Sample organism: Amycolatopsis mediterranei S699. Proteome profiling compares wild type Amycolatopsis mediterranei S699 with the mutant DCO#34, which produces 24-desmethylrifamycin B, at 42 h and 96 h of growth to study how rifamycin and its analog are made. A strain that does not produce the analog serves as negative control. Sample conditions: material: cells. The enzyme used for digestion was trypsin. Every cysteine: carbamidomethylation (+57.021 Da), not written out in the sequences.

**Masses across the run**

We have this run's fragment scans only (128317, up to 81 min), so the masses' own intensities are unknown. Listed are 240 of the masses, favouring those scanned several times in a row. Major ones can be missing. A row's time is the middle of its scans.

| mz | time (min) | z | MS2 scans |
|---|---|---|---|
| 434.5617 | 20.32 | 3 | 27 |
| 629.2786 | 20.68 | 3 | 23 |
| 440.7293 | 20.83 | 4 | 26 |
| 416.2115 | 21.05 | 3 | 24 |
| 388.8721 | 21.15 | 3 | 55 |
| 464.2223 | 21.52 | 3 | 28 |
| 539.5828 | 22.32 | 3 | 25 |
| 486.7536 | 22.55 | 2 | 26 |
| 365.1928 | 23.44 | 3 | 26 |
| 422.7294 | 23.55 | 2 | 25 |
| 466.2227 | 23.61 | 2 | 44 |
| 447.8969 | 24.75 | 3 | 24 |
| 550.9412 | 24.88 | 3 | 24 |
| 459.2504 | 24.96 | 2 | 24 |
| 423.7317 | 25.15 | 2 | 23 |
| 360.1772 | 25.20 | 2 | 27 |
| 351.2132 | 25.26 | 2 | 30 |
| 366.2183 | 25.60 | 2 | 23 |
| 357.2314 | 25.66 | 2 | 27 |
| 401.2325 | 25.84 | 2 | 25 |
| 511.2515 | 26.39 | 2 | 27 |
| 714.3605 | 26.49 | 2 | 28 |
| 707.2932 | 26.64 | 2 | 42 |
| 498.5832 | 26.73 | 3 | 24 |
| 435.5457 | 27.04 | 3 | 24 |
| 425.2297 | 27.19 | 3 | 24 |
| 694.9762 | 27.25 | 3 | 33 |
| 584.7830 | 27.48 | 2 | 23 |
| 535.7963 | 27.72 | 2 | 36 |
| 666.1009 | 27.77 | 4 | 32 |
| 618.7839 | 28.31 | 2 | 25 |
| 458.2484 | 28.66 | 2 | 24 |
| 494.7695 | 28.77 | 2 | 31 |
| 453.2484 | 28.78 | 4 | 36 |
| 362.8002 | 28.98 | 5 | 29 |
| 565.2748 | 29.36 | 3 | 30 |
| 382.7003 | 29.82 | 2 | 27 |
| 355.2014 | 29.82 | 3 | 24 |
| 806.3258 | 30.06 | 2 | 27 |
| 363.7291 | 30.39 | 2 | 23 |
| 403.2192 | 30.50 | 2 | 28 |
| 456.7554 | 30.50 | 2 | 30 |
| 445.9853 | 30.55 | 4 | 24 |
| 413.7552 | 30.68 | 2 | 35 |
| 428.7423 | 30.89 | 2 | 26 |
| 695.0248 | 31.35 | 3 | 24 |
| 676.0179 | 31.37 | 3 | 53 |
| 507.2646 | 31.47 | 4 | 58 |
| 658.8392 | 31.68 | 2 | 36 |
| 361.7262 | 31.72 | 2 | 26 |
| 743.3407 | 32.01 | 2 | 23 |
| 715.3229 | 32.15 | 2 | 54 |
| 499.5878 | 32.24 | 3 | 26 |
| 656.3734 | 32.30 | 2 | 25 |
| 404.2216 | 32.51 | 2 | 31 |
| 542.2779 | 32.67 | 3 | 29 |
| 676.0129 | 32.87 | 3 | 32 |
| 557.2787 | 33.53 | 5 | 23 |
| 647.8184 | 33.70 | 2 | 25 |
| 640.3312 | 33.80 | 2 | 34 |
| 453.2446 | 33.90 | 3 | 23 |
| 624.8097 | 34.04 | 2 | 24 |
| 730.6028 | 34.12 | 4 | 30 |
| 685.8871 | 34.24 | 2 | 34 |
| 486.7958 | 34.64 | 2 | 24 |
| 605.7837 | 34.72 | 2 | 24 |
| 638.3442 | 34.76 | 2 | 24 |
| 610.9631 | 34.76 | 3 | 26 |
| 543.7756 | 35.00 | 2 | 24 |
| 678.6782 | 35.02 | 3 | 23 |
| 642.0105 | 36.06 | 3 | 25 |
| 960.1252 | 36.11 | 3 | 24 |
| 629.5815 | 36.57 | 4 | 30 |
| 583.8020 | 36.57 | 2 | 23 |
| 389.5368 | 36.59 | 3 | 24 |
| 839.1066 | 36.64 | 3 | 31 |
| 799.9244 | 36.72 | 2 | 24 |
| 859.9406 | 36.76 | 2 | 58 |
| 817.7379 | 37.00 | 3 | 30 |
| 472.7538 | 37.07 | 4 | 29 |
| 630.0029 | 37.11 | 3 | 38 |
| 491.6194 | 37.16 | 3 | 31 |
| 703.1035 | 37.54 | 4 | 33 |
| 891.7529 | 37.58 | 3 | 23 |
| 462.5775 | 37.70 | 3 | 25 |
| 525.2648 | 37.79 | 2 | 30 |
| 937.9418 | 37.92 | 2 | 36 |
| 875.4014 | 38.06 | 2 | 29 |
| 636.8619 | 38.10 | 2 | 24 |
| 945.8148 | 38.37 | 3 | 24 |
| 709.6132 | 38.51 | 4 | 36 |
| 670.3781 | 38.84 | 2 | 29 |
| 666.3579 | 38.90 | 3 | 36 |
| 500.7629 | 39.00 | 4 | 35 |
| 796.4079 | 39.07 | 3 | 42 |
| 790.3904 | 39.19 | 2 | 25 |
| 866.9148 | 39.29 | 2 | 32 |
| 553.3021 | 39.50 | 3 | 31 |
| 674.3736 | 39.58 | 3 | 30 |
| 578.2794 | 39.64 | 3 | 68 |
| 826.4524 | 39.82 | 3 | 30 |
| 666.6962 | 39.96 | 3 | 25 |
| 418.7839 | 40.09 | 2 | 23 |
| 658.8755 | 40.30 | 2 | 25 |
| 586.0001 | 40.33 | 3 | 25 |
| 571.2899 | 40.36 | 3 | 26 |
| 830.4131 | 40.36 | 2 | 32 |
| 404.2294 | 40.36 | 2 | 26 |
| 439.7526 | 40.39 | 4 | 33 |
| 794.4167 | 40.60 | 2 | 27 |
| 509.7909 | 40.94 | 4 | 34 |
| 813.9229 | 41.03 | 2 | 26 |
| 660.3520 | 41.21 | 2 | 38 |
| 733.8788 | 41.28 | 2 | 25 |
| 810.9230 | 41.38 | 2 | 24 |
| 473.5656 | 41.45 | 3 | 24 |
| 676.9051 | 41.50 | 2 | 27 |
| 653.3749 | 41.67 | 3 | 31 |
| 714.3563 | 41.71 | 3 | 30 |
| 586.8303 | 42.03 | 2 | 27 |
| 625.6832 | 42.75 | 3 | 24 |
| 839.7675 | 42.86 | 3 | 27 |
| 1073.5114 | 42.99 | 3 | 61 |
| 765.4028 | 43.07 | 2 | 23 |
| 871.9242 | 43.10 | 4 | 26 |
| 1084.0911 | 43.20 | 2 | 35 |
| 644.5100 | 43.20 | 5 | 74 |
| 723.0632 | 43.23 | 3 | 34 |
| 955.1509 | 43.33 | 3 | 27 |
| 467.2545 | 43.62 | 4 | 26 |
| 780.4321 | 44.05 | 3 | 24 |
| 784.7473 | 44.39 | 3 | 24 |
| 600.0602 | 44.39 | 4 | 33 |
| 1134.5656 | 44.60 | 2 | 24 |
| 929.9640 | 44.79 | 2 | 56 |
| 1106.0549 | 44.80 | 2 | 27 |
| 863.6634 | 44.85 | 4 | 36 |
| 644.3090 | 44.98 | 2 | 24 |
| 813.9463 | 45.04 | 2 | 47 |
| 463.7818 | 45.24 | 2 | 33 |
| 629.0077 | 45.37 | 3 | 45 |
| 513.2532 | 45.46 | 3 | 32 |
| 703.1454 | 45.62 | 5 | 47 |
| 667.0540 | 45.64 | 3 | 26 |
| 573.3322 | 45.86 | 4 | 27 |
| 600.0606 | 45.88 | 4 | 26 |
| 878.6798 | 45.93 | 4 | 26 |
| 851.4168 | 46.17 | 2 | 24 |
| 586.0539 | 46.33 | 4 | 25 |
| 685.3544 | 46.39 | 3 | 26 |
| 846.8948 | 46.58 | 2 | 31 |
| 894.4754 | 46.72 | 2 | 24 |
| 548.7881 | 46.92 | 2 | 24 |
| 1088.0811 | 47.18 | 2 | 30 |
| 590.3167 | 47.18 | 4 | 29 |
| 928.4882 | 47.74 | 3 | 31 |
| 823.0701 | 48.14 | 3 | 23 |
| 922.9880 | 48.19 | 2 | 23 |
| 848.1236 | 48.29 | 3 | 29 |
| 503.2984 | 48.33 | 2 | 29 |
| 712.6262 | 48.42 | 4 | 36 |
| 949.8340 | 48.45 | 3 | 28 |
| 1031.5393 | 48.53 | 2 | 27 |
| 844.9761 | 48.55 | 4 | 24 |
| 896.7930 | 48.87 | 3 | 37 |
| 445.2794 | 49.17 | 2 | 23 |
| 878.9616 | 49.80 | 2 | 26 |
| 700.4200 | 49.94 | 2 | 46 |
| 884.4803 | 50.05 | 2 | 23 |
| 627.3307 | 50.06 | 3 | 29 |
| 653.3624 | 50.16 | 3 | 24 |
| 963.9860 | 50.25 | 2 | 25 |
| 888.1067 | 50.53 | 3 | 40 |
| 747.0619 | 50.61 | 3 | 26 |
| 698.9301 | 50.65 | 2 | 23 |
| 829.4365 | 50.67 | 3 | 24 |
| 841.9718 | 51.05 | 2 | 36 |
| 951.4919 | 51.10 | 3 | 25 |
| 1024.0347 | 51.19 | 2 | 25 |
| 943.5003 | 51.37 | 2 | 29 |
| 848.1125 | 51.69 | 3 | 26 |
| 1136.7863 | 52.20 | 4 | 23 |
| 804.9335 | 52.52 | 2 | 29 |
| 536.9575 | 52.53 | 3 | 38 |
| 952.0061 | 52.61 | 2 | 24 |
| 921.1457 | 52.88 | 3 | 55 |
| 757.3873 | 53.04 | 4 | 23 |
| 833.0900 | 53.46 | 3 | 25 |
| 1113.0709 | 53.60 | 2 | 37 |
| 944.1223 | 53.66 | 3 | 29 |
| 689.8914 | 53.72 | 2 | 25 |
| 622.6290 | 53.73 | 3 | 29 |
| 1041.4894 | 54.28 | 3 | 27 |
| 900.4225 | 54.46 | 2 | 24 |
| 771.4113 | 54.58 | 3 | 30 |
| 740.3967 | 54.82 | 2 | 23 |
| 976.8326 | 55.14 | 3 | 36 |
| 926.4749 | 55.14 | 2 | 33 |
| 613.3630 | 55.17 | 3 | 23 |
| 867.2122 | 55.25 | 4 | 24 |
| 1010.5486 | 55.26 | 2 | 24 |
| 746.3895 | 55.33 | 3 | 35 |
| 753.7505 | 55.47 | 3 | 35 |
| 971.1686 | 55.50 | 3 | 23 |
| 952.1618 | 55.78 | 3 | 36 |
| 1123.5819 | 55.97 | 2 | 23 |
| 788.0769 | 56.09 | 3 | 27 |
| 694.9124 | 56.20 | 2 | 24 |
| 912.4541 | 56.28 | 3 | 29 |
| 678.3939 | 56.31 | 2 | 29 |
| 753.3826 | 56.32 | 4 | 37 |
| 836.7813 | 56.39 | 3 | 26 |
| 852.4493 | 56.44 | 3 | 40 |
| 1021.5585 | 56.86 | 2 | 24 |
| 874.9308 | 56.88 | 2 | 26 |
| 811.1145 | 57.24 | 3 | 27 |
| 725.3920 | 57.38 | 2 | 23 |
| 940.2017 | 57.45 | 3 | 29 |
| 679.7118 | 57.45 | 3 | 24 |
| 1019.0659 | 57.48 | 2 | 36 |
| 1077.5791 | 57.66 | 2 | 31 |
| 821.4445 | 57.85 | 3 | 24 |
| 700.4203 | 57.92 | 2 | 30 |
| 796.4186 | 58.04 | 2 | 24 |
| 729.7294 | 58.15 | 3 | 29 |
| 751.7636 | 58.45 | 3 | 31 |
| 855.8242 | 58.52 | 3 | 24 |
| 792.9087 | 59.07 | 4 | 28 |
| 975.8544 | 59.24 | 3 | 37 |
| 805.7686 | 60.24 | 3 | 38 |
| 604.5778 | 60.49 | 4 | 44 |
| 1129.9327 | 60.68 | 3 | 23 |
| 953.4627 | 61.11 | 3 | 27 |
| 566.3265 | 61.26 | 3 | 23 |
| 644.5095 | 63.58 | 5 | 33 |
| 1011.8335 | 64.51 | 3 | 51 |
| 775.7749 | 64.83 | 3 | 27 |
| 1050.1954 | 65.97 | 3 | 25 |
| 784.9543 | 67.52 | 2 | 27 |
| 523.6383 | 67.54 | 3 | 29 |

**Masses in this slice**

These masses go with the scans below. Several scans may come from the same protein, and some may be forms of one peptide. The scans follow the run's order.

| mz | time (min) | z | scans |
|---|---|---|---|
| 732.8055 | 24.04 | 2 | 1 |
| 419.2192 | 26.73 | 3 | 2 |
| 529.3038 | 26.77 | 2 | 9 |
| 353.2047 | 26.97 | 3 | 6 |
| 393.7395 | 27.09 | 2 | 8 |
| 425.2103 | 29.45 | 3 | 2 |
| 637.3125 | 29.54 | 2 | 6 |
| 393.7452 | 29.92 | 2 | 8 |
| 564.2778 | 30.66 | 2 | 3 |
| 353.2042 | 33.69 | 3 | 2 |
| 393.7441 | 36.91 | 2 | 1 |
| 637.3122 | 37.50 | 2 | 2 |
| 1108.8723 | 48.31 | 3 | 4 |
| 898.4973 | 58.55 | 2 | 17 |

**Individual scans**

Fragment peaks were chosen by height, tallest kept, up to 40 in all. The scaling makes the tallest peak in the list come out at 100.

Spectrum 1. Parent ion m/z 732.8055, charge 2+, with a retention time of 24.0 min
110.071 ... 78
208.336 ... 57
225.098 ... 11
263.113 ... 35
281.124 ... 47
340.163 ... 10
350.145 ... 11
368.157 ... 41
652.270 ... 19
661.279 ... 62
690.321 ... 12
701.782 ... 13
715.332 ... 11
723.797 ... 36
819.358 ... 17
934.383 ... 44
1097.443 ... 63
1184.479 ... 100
Interpreted peaks:
imm H 110.071
internal HS 225.098
b2-18 263.113
b2 281.124
a3 340.163
b3-18 350.145
b3 368.157
y11-18^2 652.270
y11^2 661.279
y6 690.321
precursor-18^2 723.797
y7 819.358
y8 934.383
y9 1097.443
y10 1184.479
Peptide matches:
1) (ac)-THSYDESENQGR: 99%
From: Protein GrpE (grpE, A0A9R0P7P7)

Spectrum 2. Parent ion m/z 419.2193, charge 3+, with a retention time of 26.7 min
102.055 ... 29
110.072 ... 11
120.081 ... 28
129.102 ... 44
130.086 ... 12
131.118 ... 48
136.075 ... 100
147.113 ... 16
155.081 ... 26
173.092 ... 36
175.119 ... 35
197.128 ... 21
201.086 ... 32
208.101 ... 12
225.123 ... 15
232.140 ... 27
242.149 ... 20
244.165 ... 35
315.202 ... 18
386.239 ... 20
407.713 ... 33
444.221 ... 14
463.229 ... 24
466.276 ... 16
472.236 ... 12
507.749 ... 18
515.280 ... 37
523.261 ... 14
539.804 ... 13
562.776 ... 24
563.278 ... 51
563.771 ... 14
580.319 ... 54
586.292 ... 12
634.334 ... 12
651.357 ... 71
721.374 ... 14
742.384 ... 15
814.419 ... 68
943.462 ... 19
Interpreted peaks:
imm E 102.055
y1-18 129.102
y1-17 130.086
imm Y 136.075
y1 147.113
internal AE-28 173.092
internal AE 201.086
b2-17 225.123
b2 242.149
y6^2 407.713
y7-18^2 463.229
y3 466.276
y7^2 472.236
y8^2 507.749
y9-18^2 562.776
y4 580.319
y5-17 634.334
y5 651.357
y6 814.419
y7 943.462
Peptide matches:
1) LQAEYANYRK: 99%
From: Protein GrpE (grpE, A0A9R0P7P7)

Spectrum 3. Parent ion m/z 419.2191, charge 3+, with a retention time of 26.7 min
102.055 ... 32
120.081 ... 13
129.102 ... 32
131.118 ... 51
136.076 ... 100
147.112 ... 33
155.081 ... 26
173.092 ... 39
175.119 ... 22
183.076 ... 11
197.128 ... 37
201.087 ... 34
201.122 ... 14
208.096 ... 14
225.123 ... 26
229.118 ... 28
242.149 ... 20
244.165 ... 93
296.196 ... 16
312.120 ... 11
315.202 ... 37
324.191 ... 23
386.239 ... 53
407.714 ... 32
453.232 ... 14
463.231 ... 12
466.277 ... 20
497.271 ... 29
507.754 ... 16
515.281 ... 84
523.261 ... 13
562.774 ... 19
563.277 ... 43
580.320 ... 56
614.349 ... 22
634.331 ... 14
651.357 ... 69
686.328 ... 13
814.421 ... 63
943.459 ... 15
Same precursor as scan 2 and at about the same time. The peaks in common include that scan's y1, y3, y4, y5, y6, y6^2, y7 and y8^2.
Interpreted peaks:
imm E 102.055
y1-18 129.102
imm Y 136.076
y1 147.112
internal AE-28 173.092
internal AE-18 183.076
internal AE 201.087
b2-17 225.123
b2 242.149
y6^2 407.714
y7-18^2 463.231
y3 466.277
y8^2 507.754
y9-18^2 562.774
y4 580.320
y5-17 634.331
y5 651.357
y6 814.421
y7 943.459
Peptide matches:
1) LQAEYANYRK: 99%
From: Protein GrpE (grpE, A0A9R0P7P7)

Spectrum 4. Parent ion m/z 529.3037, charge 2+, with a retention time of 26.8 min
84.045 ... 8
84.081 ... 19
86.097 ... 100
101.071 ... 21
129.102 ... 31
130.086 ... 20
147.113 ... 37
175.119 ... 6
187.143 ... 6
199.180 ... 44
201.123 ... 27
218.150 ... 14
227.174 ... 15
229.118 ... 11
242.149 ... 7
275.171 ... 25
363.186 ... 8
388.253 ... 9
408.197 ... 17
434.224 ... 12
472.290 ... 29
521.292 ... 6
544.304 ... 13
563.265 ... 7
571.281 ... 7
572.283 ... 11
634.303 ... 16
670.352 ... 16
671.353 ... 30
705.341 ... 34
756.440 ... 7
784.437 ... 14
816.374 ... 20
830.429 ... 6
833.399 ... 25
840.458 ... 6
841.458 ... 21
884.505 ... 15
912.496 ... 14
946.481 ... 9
Interpreted peaks:
imm E-18 84.045
imm K-17 84.081
imm L/I 86.097
y1-18 129.102
y1-17 130.086
y1 147.113
y2-17 201.123
y2 218.150
internal IGA 242.149
y3 275.171
y4 388.253
b5 571.281
b6 670.352
b8 840.458
Peptide matches:
1) DREAVVIGAK: 99%
From: Protein GrpE (grpE, A0A9R0P7P7)
Likely also present: ILQAAEATDK (2+), giving b2 227.174, y3 363.186, y4 434.224, y5 563.265, y6 634.303, y7 705.341, y8 833.399, y9 946.481

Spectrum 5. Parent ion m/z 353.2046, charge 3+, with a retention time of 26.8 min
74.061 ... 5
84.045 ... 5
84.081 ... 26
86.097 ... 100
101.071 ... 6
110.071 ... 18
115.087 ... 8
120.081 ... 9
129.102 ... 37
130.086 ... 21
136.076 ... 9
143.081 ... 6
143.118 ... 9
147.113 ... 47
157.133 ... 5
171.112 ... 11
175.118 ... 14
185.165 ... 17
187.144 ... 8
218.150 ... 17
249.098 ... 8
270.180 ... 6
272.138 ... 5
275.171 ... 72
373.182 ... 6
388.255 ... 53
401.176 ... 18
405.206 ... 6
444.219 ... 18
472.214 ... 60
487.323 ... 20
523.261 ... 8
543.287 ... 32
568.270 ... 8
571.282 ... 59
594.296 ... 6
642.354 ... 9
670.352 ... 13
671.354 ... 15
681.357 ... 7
The same neutral mass as scan 4, at another charge and at about the same time. The peaks in common include that scan's b5, b6, y1, y2, y3 and y4.
Interpreted peaks:
y1^2 74.061
imm E-18 84.045
imm K-17 84.081
imm L/I 86.097
y1-18 129.102
y1-17 130.086
internal AV-28 143.118
y1 147.113
internal AV 171.112
y2 218.150
internal AVV 270.180
b2 272.138
y3 275.171
a3 373.182
y4 388.255
b3 401.176
a4 444.219
b4 472.214
y5 487.323
a5 543.287
b5 571.282
a6 642.354
b6 670.352
Peptide matches:
1) DREAVVIGAK: 99%
From: Protein GrpE (grpE, A0A9R0P7P7)

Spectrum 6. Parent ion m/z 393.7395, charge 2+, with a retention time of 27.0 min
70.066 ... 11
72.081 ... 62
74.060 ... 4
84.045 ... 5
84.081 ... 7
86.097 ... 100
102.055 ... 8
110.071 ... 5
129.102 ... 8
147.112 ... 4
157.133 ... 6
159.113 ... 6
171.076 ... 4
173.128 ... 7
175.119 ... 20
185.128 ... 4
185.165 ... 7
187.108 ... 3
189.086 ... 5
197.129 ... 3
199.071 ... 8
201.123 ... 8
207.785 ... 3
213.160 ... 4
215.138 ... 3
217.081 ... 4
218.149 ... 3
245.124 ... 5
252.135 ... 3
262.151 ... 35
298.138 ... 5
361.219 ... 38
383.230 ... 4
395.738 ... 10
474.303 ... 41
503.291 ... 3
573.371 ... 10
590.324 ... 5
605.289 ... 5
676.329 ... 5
Interpreted peaks:
imm V 72.081
imm E-18 84.045
imm K-17 84.081
imm L/I 86.097
a1 102.055
y1-18 129.102
y1 147.112
y2-17 201.123
y2 218.149
Peptide matches:
1) EAVVIGAK: 40%
2) another sequence or form: 60%
From: Protein GrpE (grpE, A0A9R0P7P7), if the peptide is right

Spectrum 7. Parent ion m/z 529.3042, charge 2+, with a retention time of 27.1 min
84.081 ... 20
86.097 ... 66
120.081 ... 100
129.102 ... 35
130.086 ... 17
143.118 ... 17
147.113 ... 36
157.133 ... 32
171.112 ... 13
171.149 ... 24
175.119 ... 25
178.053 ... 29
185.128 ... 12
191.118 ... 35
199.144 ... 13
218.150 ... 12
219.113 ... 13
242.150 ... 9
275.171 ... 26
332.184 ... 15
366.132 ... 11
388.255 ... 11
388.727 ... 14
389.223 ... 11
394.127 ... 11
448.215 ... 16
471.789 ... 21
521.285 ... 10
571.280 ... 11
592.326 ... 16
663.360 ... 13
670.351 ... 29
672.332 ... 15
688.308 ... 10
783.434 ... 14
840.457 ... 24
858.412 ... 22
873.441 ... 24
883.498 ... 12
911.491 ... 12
The same precursor as scan 4 and at about the same time. Shared peaks include scan 4's b5, b6, b8, y1, y2, y3 and y4.
Interpreted peaks:
imm K-17 84.081
imm L/I 86.097
y1-18 129.102
y1-17 130.086
y1 147.113
y2 218.150
internal IGA 242.150
y3 275.171
y4 388.255
y9^2 471.789
b5 571.280
b6 670.351
b7 783.434
b8 840.457
a9 883.498
b9 911.491
Peptide matches:
1) DREAVVIGAK: 99%
From: Protein GrpE (grpE, A0A9R0P7P7)

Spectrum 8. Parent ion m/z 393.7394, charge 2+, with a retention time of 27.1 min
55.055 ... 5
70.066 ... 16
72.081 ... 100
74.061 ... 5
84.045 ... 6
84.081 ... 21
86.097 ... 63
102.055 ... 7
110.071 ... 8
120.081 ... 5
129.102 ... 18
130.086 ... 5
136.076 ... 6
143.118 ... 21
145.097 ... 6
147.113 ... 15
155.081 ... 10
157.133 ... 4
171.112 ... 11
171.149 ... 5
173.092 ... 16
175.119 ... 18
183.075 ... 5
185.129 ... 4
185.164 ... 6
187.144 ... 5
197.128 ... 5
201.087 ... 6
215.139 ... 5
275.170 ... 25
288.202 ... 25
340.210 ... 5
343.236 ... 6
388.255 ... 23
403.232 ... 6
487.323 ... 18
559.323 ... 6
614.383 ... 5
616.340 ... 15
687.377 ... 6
Against scan 5, the neutral mass is about 271.13 Da lighter. Shared peaks include that scan's y1, y3, y4 and y5. Shifted by that mass: that scan's b4 to 201.087 (b2 here).
Interpreted peaks:
imm V 72.081
imm E-18 84.045
imm K-17 84.081
imm L/I 86.097
a1 102.055
y1-18 129.102
y1-17 130.086
internal AV-28 143.118
y1 147.113
internal AV 171.112
a2 173.092
b2-18 183.075
b2 201.087
y3 275.170
y4 388.255
y5 487.323
Peptide matches:
1) EAVVIGAK: 99%
From: Protein GrpE (grpE, A0A9R0P7P7)

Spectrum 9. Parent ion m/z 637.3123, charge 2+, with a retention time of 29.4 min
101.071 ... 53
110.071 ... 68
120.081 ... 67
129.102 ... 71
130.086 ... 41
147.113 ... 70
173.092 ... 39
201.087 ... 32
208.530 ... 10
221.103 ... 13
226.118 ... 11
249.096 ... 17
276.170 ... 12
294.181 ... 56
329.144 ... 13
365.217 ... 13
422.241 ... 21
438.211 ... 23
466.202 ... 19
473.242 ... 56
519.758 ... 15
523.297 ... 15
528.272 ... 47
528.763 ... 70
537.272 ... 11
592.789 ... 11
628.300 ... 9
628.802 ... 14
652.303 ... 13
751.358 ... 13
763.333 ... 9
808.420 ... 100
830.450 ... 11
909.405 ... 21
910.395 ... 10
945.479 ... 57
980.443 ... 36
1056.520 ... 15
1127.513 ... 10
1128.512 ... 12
Interpreted peaks:
imm Q 101.071
imm H 110.071
imm F 120.081
y1-18 129.102
y1-17 130.086
y1 147.113
a2 173.092
b2 201.087
y2-18 276.170
y2 294.181
b3 329.144
y3 365.217
y4 422.241
a4 438.211
b4 466.202
y9^2 473.242
y10-18^2 528.272
y10-17^2 528.763
y10^2 537.272
y11-18^2 592.789
precursor-18^2 628.300
precursor-17^2 628.802
y8 808.420
b9 909.405
y9 945.479
b10 980.443
y10-17 1056.520
b11 1127.513
b11 isotope 1128.512
Peptide matches:
1) AEQHGDLTGAFK: 99%
From: Protein GrpE (grpE, A0A9R0P7P7)

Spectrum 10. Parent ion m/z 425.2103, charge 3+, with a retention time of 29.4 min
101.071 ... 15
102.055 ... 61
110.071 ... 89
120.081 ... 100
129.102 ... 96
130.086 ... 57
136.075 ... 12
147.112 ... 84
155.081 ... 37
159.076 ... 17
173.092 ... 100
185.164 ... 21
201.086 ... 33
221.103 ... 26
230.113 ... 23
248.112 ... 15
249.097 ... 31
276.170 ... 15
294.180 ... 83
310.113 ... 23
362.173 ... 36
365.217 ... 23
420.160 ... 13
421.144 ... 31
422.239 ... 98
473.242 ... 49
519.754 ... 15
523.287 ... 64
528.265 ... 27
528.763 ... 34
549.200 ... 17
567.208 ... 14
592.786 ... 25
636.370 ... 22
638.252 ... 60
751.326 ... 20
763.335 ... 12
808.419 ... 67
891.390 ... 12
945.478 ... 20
Same neutral mass as scan 9, in a different charge state and at about the same time. The peaks in common include scan 9's b2, y1, y2, y3, y4, y8, y9 and y9^2.
Interpreted peaks:
imm Q 101.071
imm E 102.055
imm H 110.071
imm F 120.081
y1-18 129.102
y1-17 130.086
y1 147.112
internal TG 159.076
a2 173.092
b2 201.086
internal TGA 230.113
y2-18 276.170
y2 294.180
internal HGD 310.113
y3 365.217
y4 422.239
y9^2 473.242
y5 523.287
y10-18^2 528.265
y10-17^2 528.763
y11-18^2 592.786
y6 636.370
b6 638.252
y8 808.419
b9-18 891.390
y9 945.478
Peptide matches:
1) AEQHGDLTGAFK: 99%
From: Protein GrpE (grpE, A0A9R0P7P7)

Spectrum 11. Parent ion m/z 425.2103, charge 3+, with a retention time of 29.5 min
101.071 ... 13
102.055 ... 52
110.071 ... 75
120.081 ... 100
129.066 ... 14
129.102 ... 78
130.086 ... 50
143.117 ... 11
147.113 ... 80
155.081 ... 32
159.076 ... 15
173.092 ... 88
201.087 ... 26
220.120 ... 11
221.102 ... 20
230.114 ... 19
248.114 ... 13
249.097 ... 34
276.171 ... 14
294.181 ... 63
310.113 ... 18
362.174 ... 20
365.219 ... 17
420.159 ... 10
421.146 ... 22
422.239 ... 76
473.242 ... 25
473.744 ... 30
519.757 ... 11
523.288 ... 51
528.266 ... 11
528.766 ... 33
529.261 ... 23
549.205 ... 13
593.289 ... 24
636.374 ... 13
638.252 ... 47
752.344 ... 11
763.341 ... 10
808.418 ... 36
Same precursor as scan 10 and at about the same time. Recurring here: that scan's y1, y2, y3, y4, y5, y6, y8 and y9^2.
Interpreted peaks:
imm Q 101.071
imm E 102.055
imm H 110.071
imm F 120.081
internal GA 129.066
y1-18 129.102
y1-17 130.086
y1 147.113
internal TG 159.076
a2 173.092
b2 201.087
internal TGA 230.114
y2-18 276.171
y2 294.181
internal HGD 310.113
y3 365.219
y4 422.239
y9^2 473.242
y9^2 isotope 473.744
y5 523.288
y10-18^2 528.266
y6 636.374
b6 638.252
y8 808.418
Peptide matches:
1) AEQHGDLTGAFK: 99%
From: Protein GrpE (grpE, A0A9R0P7P7)

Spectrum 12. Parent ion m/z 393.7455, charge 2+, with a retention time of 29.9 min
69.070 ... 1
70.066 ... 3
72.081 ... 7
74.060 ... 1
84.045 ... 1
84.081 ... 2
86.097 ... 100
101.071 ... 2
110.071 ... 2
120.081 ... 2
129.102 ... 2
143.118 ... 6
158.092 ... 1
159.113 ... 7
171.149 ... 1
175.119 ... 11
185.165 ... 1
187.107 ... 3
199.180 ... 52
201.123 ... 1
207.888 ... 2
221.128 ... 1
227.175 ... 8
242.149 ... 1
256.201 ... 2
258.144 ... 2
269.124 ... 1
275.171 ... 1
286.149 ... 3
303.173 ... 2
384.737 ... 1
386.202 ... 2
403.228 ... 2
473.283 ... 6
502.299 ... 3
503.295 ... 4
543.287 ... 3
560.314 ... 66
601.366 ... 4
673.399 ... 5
Interpreted peaks:
imm Q-17 84.045
imm L/I 86.097
imm Q 101.071
y1-17 158.092
y1 175.119
a2 199.180
internal IS 201.123
b2 227.175
internal LQ 242.149
internal ISG 258.144
y2-17 286.149
y2 303.173
precursor-18^2 384.737
internal SGLQ 386.202
y4 473.283
y5-17 543.287
y5 560.314
y6 673.399
Peptide matches:
1) LISGLQR: 99%
From: Protein GrpE (grpE, A0A9R0P7P7)

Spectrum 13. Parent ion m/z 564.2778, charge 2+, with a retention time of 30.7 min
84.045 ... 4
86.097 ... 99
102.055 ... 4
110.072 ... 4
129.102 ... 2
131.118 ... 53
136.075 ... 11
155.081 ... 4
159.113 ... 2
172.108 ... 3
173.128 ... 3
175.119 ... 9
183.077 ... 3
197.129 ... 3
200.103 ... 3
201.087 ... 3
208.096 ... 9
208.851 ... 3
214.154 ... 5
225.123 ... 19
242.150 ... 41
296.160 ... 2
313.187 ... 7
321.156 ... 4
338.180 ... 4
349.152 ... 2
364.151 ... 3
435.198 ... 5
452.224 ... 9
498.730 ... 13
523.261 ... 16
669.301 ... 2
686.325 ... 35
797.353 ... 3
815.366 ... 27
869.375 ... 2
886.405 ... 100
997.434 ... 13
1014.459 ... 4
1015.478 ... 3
Against scan 3, the neutral mass is about 128.09 Da lighter. The peaks in common include that scan's b2. Moved by the same mass: scan 3's y3 to 338.180 (y2 here), y4 to 452.224 (y3 here), y5 to 523.261 (y4 here), y6 to 686.325 (y5 here), y7 to 815.366 (y6 here).
Interpreted peaks:
imm E-18 84.045
imm L/I 86.097
imm E 102.055
imm Y 136.075
internal QA-28 172.108
y1 175.119
internal AE-18 183.077
internal QA 200.103
internal AE 201.087
a2 214.154
b2-17 225.123
b2 242.150
b3-17 296.160
b3 313.187
y2-17 321.156
y2 338.180
internal YAN 349.152
internal AEY 364.151
y3-17 435.198
y3 452.224
y8-18^2 498.730
y4 523.261
y5-17 669.301
y5 686.325
y6-18 797.353
y6 815.366
y7-17 869.375
y7 886.405
y8-17 997.434
y8 1014.459
Peptide matches:
1) LQAEYANYR: 99%
From: Protein GrpE (grpE, A0A9R0P7P7)

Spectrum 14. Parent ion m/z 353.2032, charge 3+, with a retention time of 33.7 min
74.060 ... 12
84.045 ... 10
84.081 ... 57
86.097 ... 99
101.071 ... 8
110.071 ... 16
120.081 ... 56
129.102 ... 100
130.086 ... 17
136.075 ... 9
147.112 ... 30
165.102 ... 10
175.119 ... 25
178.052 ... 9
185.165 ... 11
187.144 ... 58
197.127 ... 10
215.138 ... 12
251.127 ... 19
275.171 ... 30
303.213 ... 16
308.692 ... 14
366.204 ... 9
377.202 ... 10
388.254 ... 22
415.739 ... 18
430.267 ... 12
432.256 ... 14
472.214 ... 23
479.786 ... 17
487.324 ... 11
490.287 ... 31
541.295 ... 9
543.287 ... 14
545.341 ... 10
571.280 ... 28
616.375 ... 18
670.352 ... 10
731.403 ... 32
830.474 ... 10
Same precursor as scan 5, but 7 min later. Recurring here: that scan's b4, b5, b6, y1, y1^2, y3, y4 and y5.
Interpreted peaks:
y1^2 74.060
imm E-18 84.045
imm K-17 84.081
imm L/I 86.097
y1-18 129.102
y1-17 130.086
y1 147.112
y3 275.171
y4 388.254
b4 472.214
y5 487.324
a5 543.287
b5 571.280
b6 670.352
Peptide matches:
1) DREAVVIGAK: 90%
From: Protein GrpE (grpE, A0A9R0P7P7)
Likely also present: VKVDALEKR (3+), giving y1 175.119, y2 303.213, y3 432.256, y4 545.341, y5 616.375, y6 731.403, y7 830.474

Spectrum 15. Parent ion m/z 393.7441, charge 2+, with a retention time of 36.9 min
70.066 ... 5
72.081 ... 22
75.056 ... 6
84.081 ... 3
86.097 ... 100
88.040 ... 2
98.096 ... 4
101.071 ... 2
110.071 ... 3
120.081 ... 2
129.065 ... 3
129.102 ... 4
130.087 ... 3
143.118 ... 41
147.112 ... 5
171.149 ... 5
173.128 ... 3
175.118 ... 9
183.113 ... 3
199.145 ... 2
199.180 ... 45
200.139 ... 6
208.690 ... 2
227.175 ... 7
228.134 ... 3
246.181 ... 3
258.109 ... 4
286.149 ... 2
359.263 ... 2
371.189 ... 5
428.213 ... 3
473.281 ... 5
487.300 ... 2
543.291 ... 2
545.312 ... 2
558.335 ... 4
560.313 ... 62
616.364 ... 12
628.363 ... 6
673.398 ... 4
The same precursor as scan 12, but 7 min later. The peaks in common include that scan's b2, y1, y4, y5 and y6.
Interpreted peaks:
imm L/I 86.097
imm Q 101.071
y1 175.118
a2 199.180
b2 227.175
y2-17 286.149
y4 473.281
y5-17 543.291
y5 560.313
y6 673.398
Peptide matches:
1) LISGLQR: 95%
From: Protein GrpE (grpE, A0A9R0P7P7)

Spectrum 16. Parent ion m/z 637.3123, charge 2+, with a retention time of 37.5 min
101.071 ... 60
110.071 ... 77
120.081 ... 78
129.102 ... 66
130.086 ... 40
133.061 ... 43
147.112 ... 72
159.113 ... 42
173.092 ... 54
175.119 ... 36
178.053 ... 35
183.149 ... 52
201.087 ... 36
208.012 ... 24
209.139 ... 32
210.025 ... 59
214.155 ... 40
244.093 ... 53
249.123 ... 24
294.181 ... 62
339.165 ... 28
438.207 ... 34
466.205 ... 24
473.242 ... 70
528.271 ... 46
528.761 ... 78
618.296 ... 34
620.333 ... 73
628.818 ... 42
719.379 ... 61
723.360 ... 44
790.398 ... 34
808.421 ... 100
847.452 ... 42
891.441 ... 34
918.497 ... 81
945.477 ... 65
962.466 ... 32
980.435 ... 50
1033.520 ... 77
The same precursor as scan 9, but 8 min later. Shared peaks include that scan's b2, b4, b10, y1, y2, y8, y9 and y9^2.
Interpreted peaks:
imm Q 101.071
imm H 110.071
imm F 120.081
y1-18 129.102
y1-17 130.086
y1 147.112
a2 173.092
b2 201.087
y2 294.181
a4 438.207
b4 466.205
y9^2 473.242
y10-18^2 528.271
y10-17^2 528.761
y8 808.421
y9 945.477
b10 980.435
Peptide matches:
1) AEQHGDLTGAFK: 90%
From: Protein GrpE (grpE, A0A9R0P7P7)

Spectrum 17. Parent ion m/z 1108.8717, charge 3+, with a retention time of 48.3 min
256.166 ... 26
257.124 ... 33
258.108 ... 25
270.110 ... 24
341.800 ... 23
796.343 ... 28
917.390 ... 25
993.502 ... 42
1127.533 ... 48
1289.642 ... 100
Interpreted peaks:
b3 256.166
y2-18 257.124
y2-17 258.108
internal PGD 270.110
y9 917.390
b10 993.502
y11 1127.533
b14 1289.642
Peptide matches:
1) AALVGVTDHEPGAAPGDPSVGGELPLGGGVDEQQQ: 60%
2) another sequence or form: 40%
From: Protein GrpE (grpE, A0A9R0P7P7), if the peptide is right

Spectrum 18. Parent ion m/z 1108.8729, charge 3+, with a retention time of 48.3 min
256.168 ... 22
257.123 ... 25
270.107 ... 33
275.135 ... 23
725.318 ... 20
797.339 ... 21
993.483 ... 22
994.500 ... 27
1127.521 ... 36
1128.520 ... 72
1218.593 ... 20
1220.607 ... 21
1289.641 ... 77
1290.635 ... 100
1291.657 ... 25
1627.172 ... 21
Interpreted peaks:
b3 256.168
y2-18 257.123
internal PGD 270.107
y2 275.135
b10 993.483
y11 1127.521
b13 1218.593
b14 1289.641
b14 isotope 1290.635
Peptide matches:
1) AALVGVTDHEPGAAPGDPSVGGELPLGGGVDEQQQ: 60%
2) another sequence or form: 40%
From: Protein GrpE (grpE, A0A9R0P7P7), if the peptide is right

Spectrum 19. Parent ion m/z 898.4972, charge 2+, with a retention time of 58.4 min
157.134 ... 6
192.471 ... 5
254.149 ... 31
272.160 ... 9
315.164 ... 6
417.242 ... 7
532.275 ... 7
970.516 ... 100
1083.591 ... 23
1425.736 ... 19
Interpreted peaks:
b3-18 254.149
b3 272.160
y3 417.242
y4 532.275
y8 970.516
y9 1083.591
y12 1425.736
Peptide matches:
1) ATVVNDLLPLLDDLER: 90%
From: Protein GrpE (grpE, A0A9R0P7P7)

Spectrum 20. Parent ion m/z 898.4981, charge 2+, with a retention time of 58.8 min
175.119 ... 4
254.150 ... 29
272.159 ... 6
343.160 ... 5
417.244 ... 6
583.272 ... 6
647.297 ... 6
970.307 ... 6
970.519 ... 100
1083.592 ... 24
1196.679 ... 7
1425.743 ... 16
The same precursor as scan 19 and at about the same time. Shared peaks include that scan's b3, y3, y8, y9 and y12.
Interpreted peaks:
y1 175.119
b3-18 254.150
b3 272.159
internal NDL 343.160
y3 417.244
b6-17 583.272
y5 647.297
y8 970.519
y9 1083.592
y10 1196.679
y12 1425.743
Peptide matches:
1) ATVVNDLLPLLDDLER: 99%
From: Protein GrpE (grpE, A0A9R0P7P7)

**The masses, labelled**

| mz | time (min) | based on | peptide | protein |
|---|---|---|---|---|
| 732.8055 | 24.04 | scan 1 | (ac)-THSYDESENQGR | grpE |
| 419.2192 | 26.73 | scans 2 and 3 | LQAEYANYRK | grpE |
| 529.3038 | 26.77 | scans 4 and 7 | DREAVVIGAK | grpE |
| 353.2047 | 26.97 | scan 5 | DREAVVIGAK | grpE |
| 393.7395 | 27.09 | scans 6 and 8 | EAVVIGAK | grpE |
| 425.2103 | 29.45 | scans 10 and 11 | AEQHGDLTGAFK | grpE |
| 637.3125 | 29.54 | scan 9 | AEQHGDLTGAFK | grpE |
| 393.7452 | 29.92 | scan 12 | LISGLQR | grpE |
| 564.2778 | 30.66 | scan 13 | LQAEYANYR | grpE |
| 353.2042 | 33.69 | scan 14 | DREAVVIGAK | grpE |
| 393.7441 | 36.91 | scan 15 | LISGLQR | grpE |
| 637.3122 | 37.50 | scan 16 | AEQHGDLTGAFK | grpE |
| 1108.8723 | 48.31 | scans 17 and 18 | AALVGVTDHEPGAAPGDPSVGGELPLGGGVDEQQQ (uncertain) | grpE, if the peptide is right |
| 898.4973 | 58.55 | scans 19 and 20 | ATVVNDLLPLLDDLER | grpE |

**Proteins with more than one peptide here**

- Scans 1, 2, 3, 4, 5, 7, 8, 9, 10, 11, 12, 13, 14, 15, 16, 19 and 20: 8 peptides of Protein GrpE (grpE, A0A9R0P7P7). These scans cover residues 2-13, 87-96, 101-138 and 144-150 of its 235 residues. Scans 6, 17 and 18 may belong here too.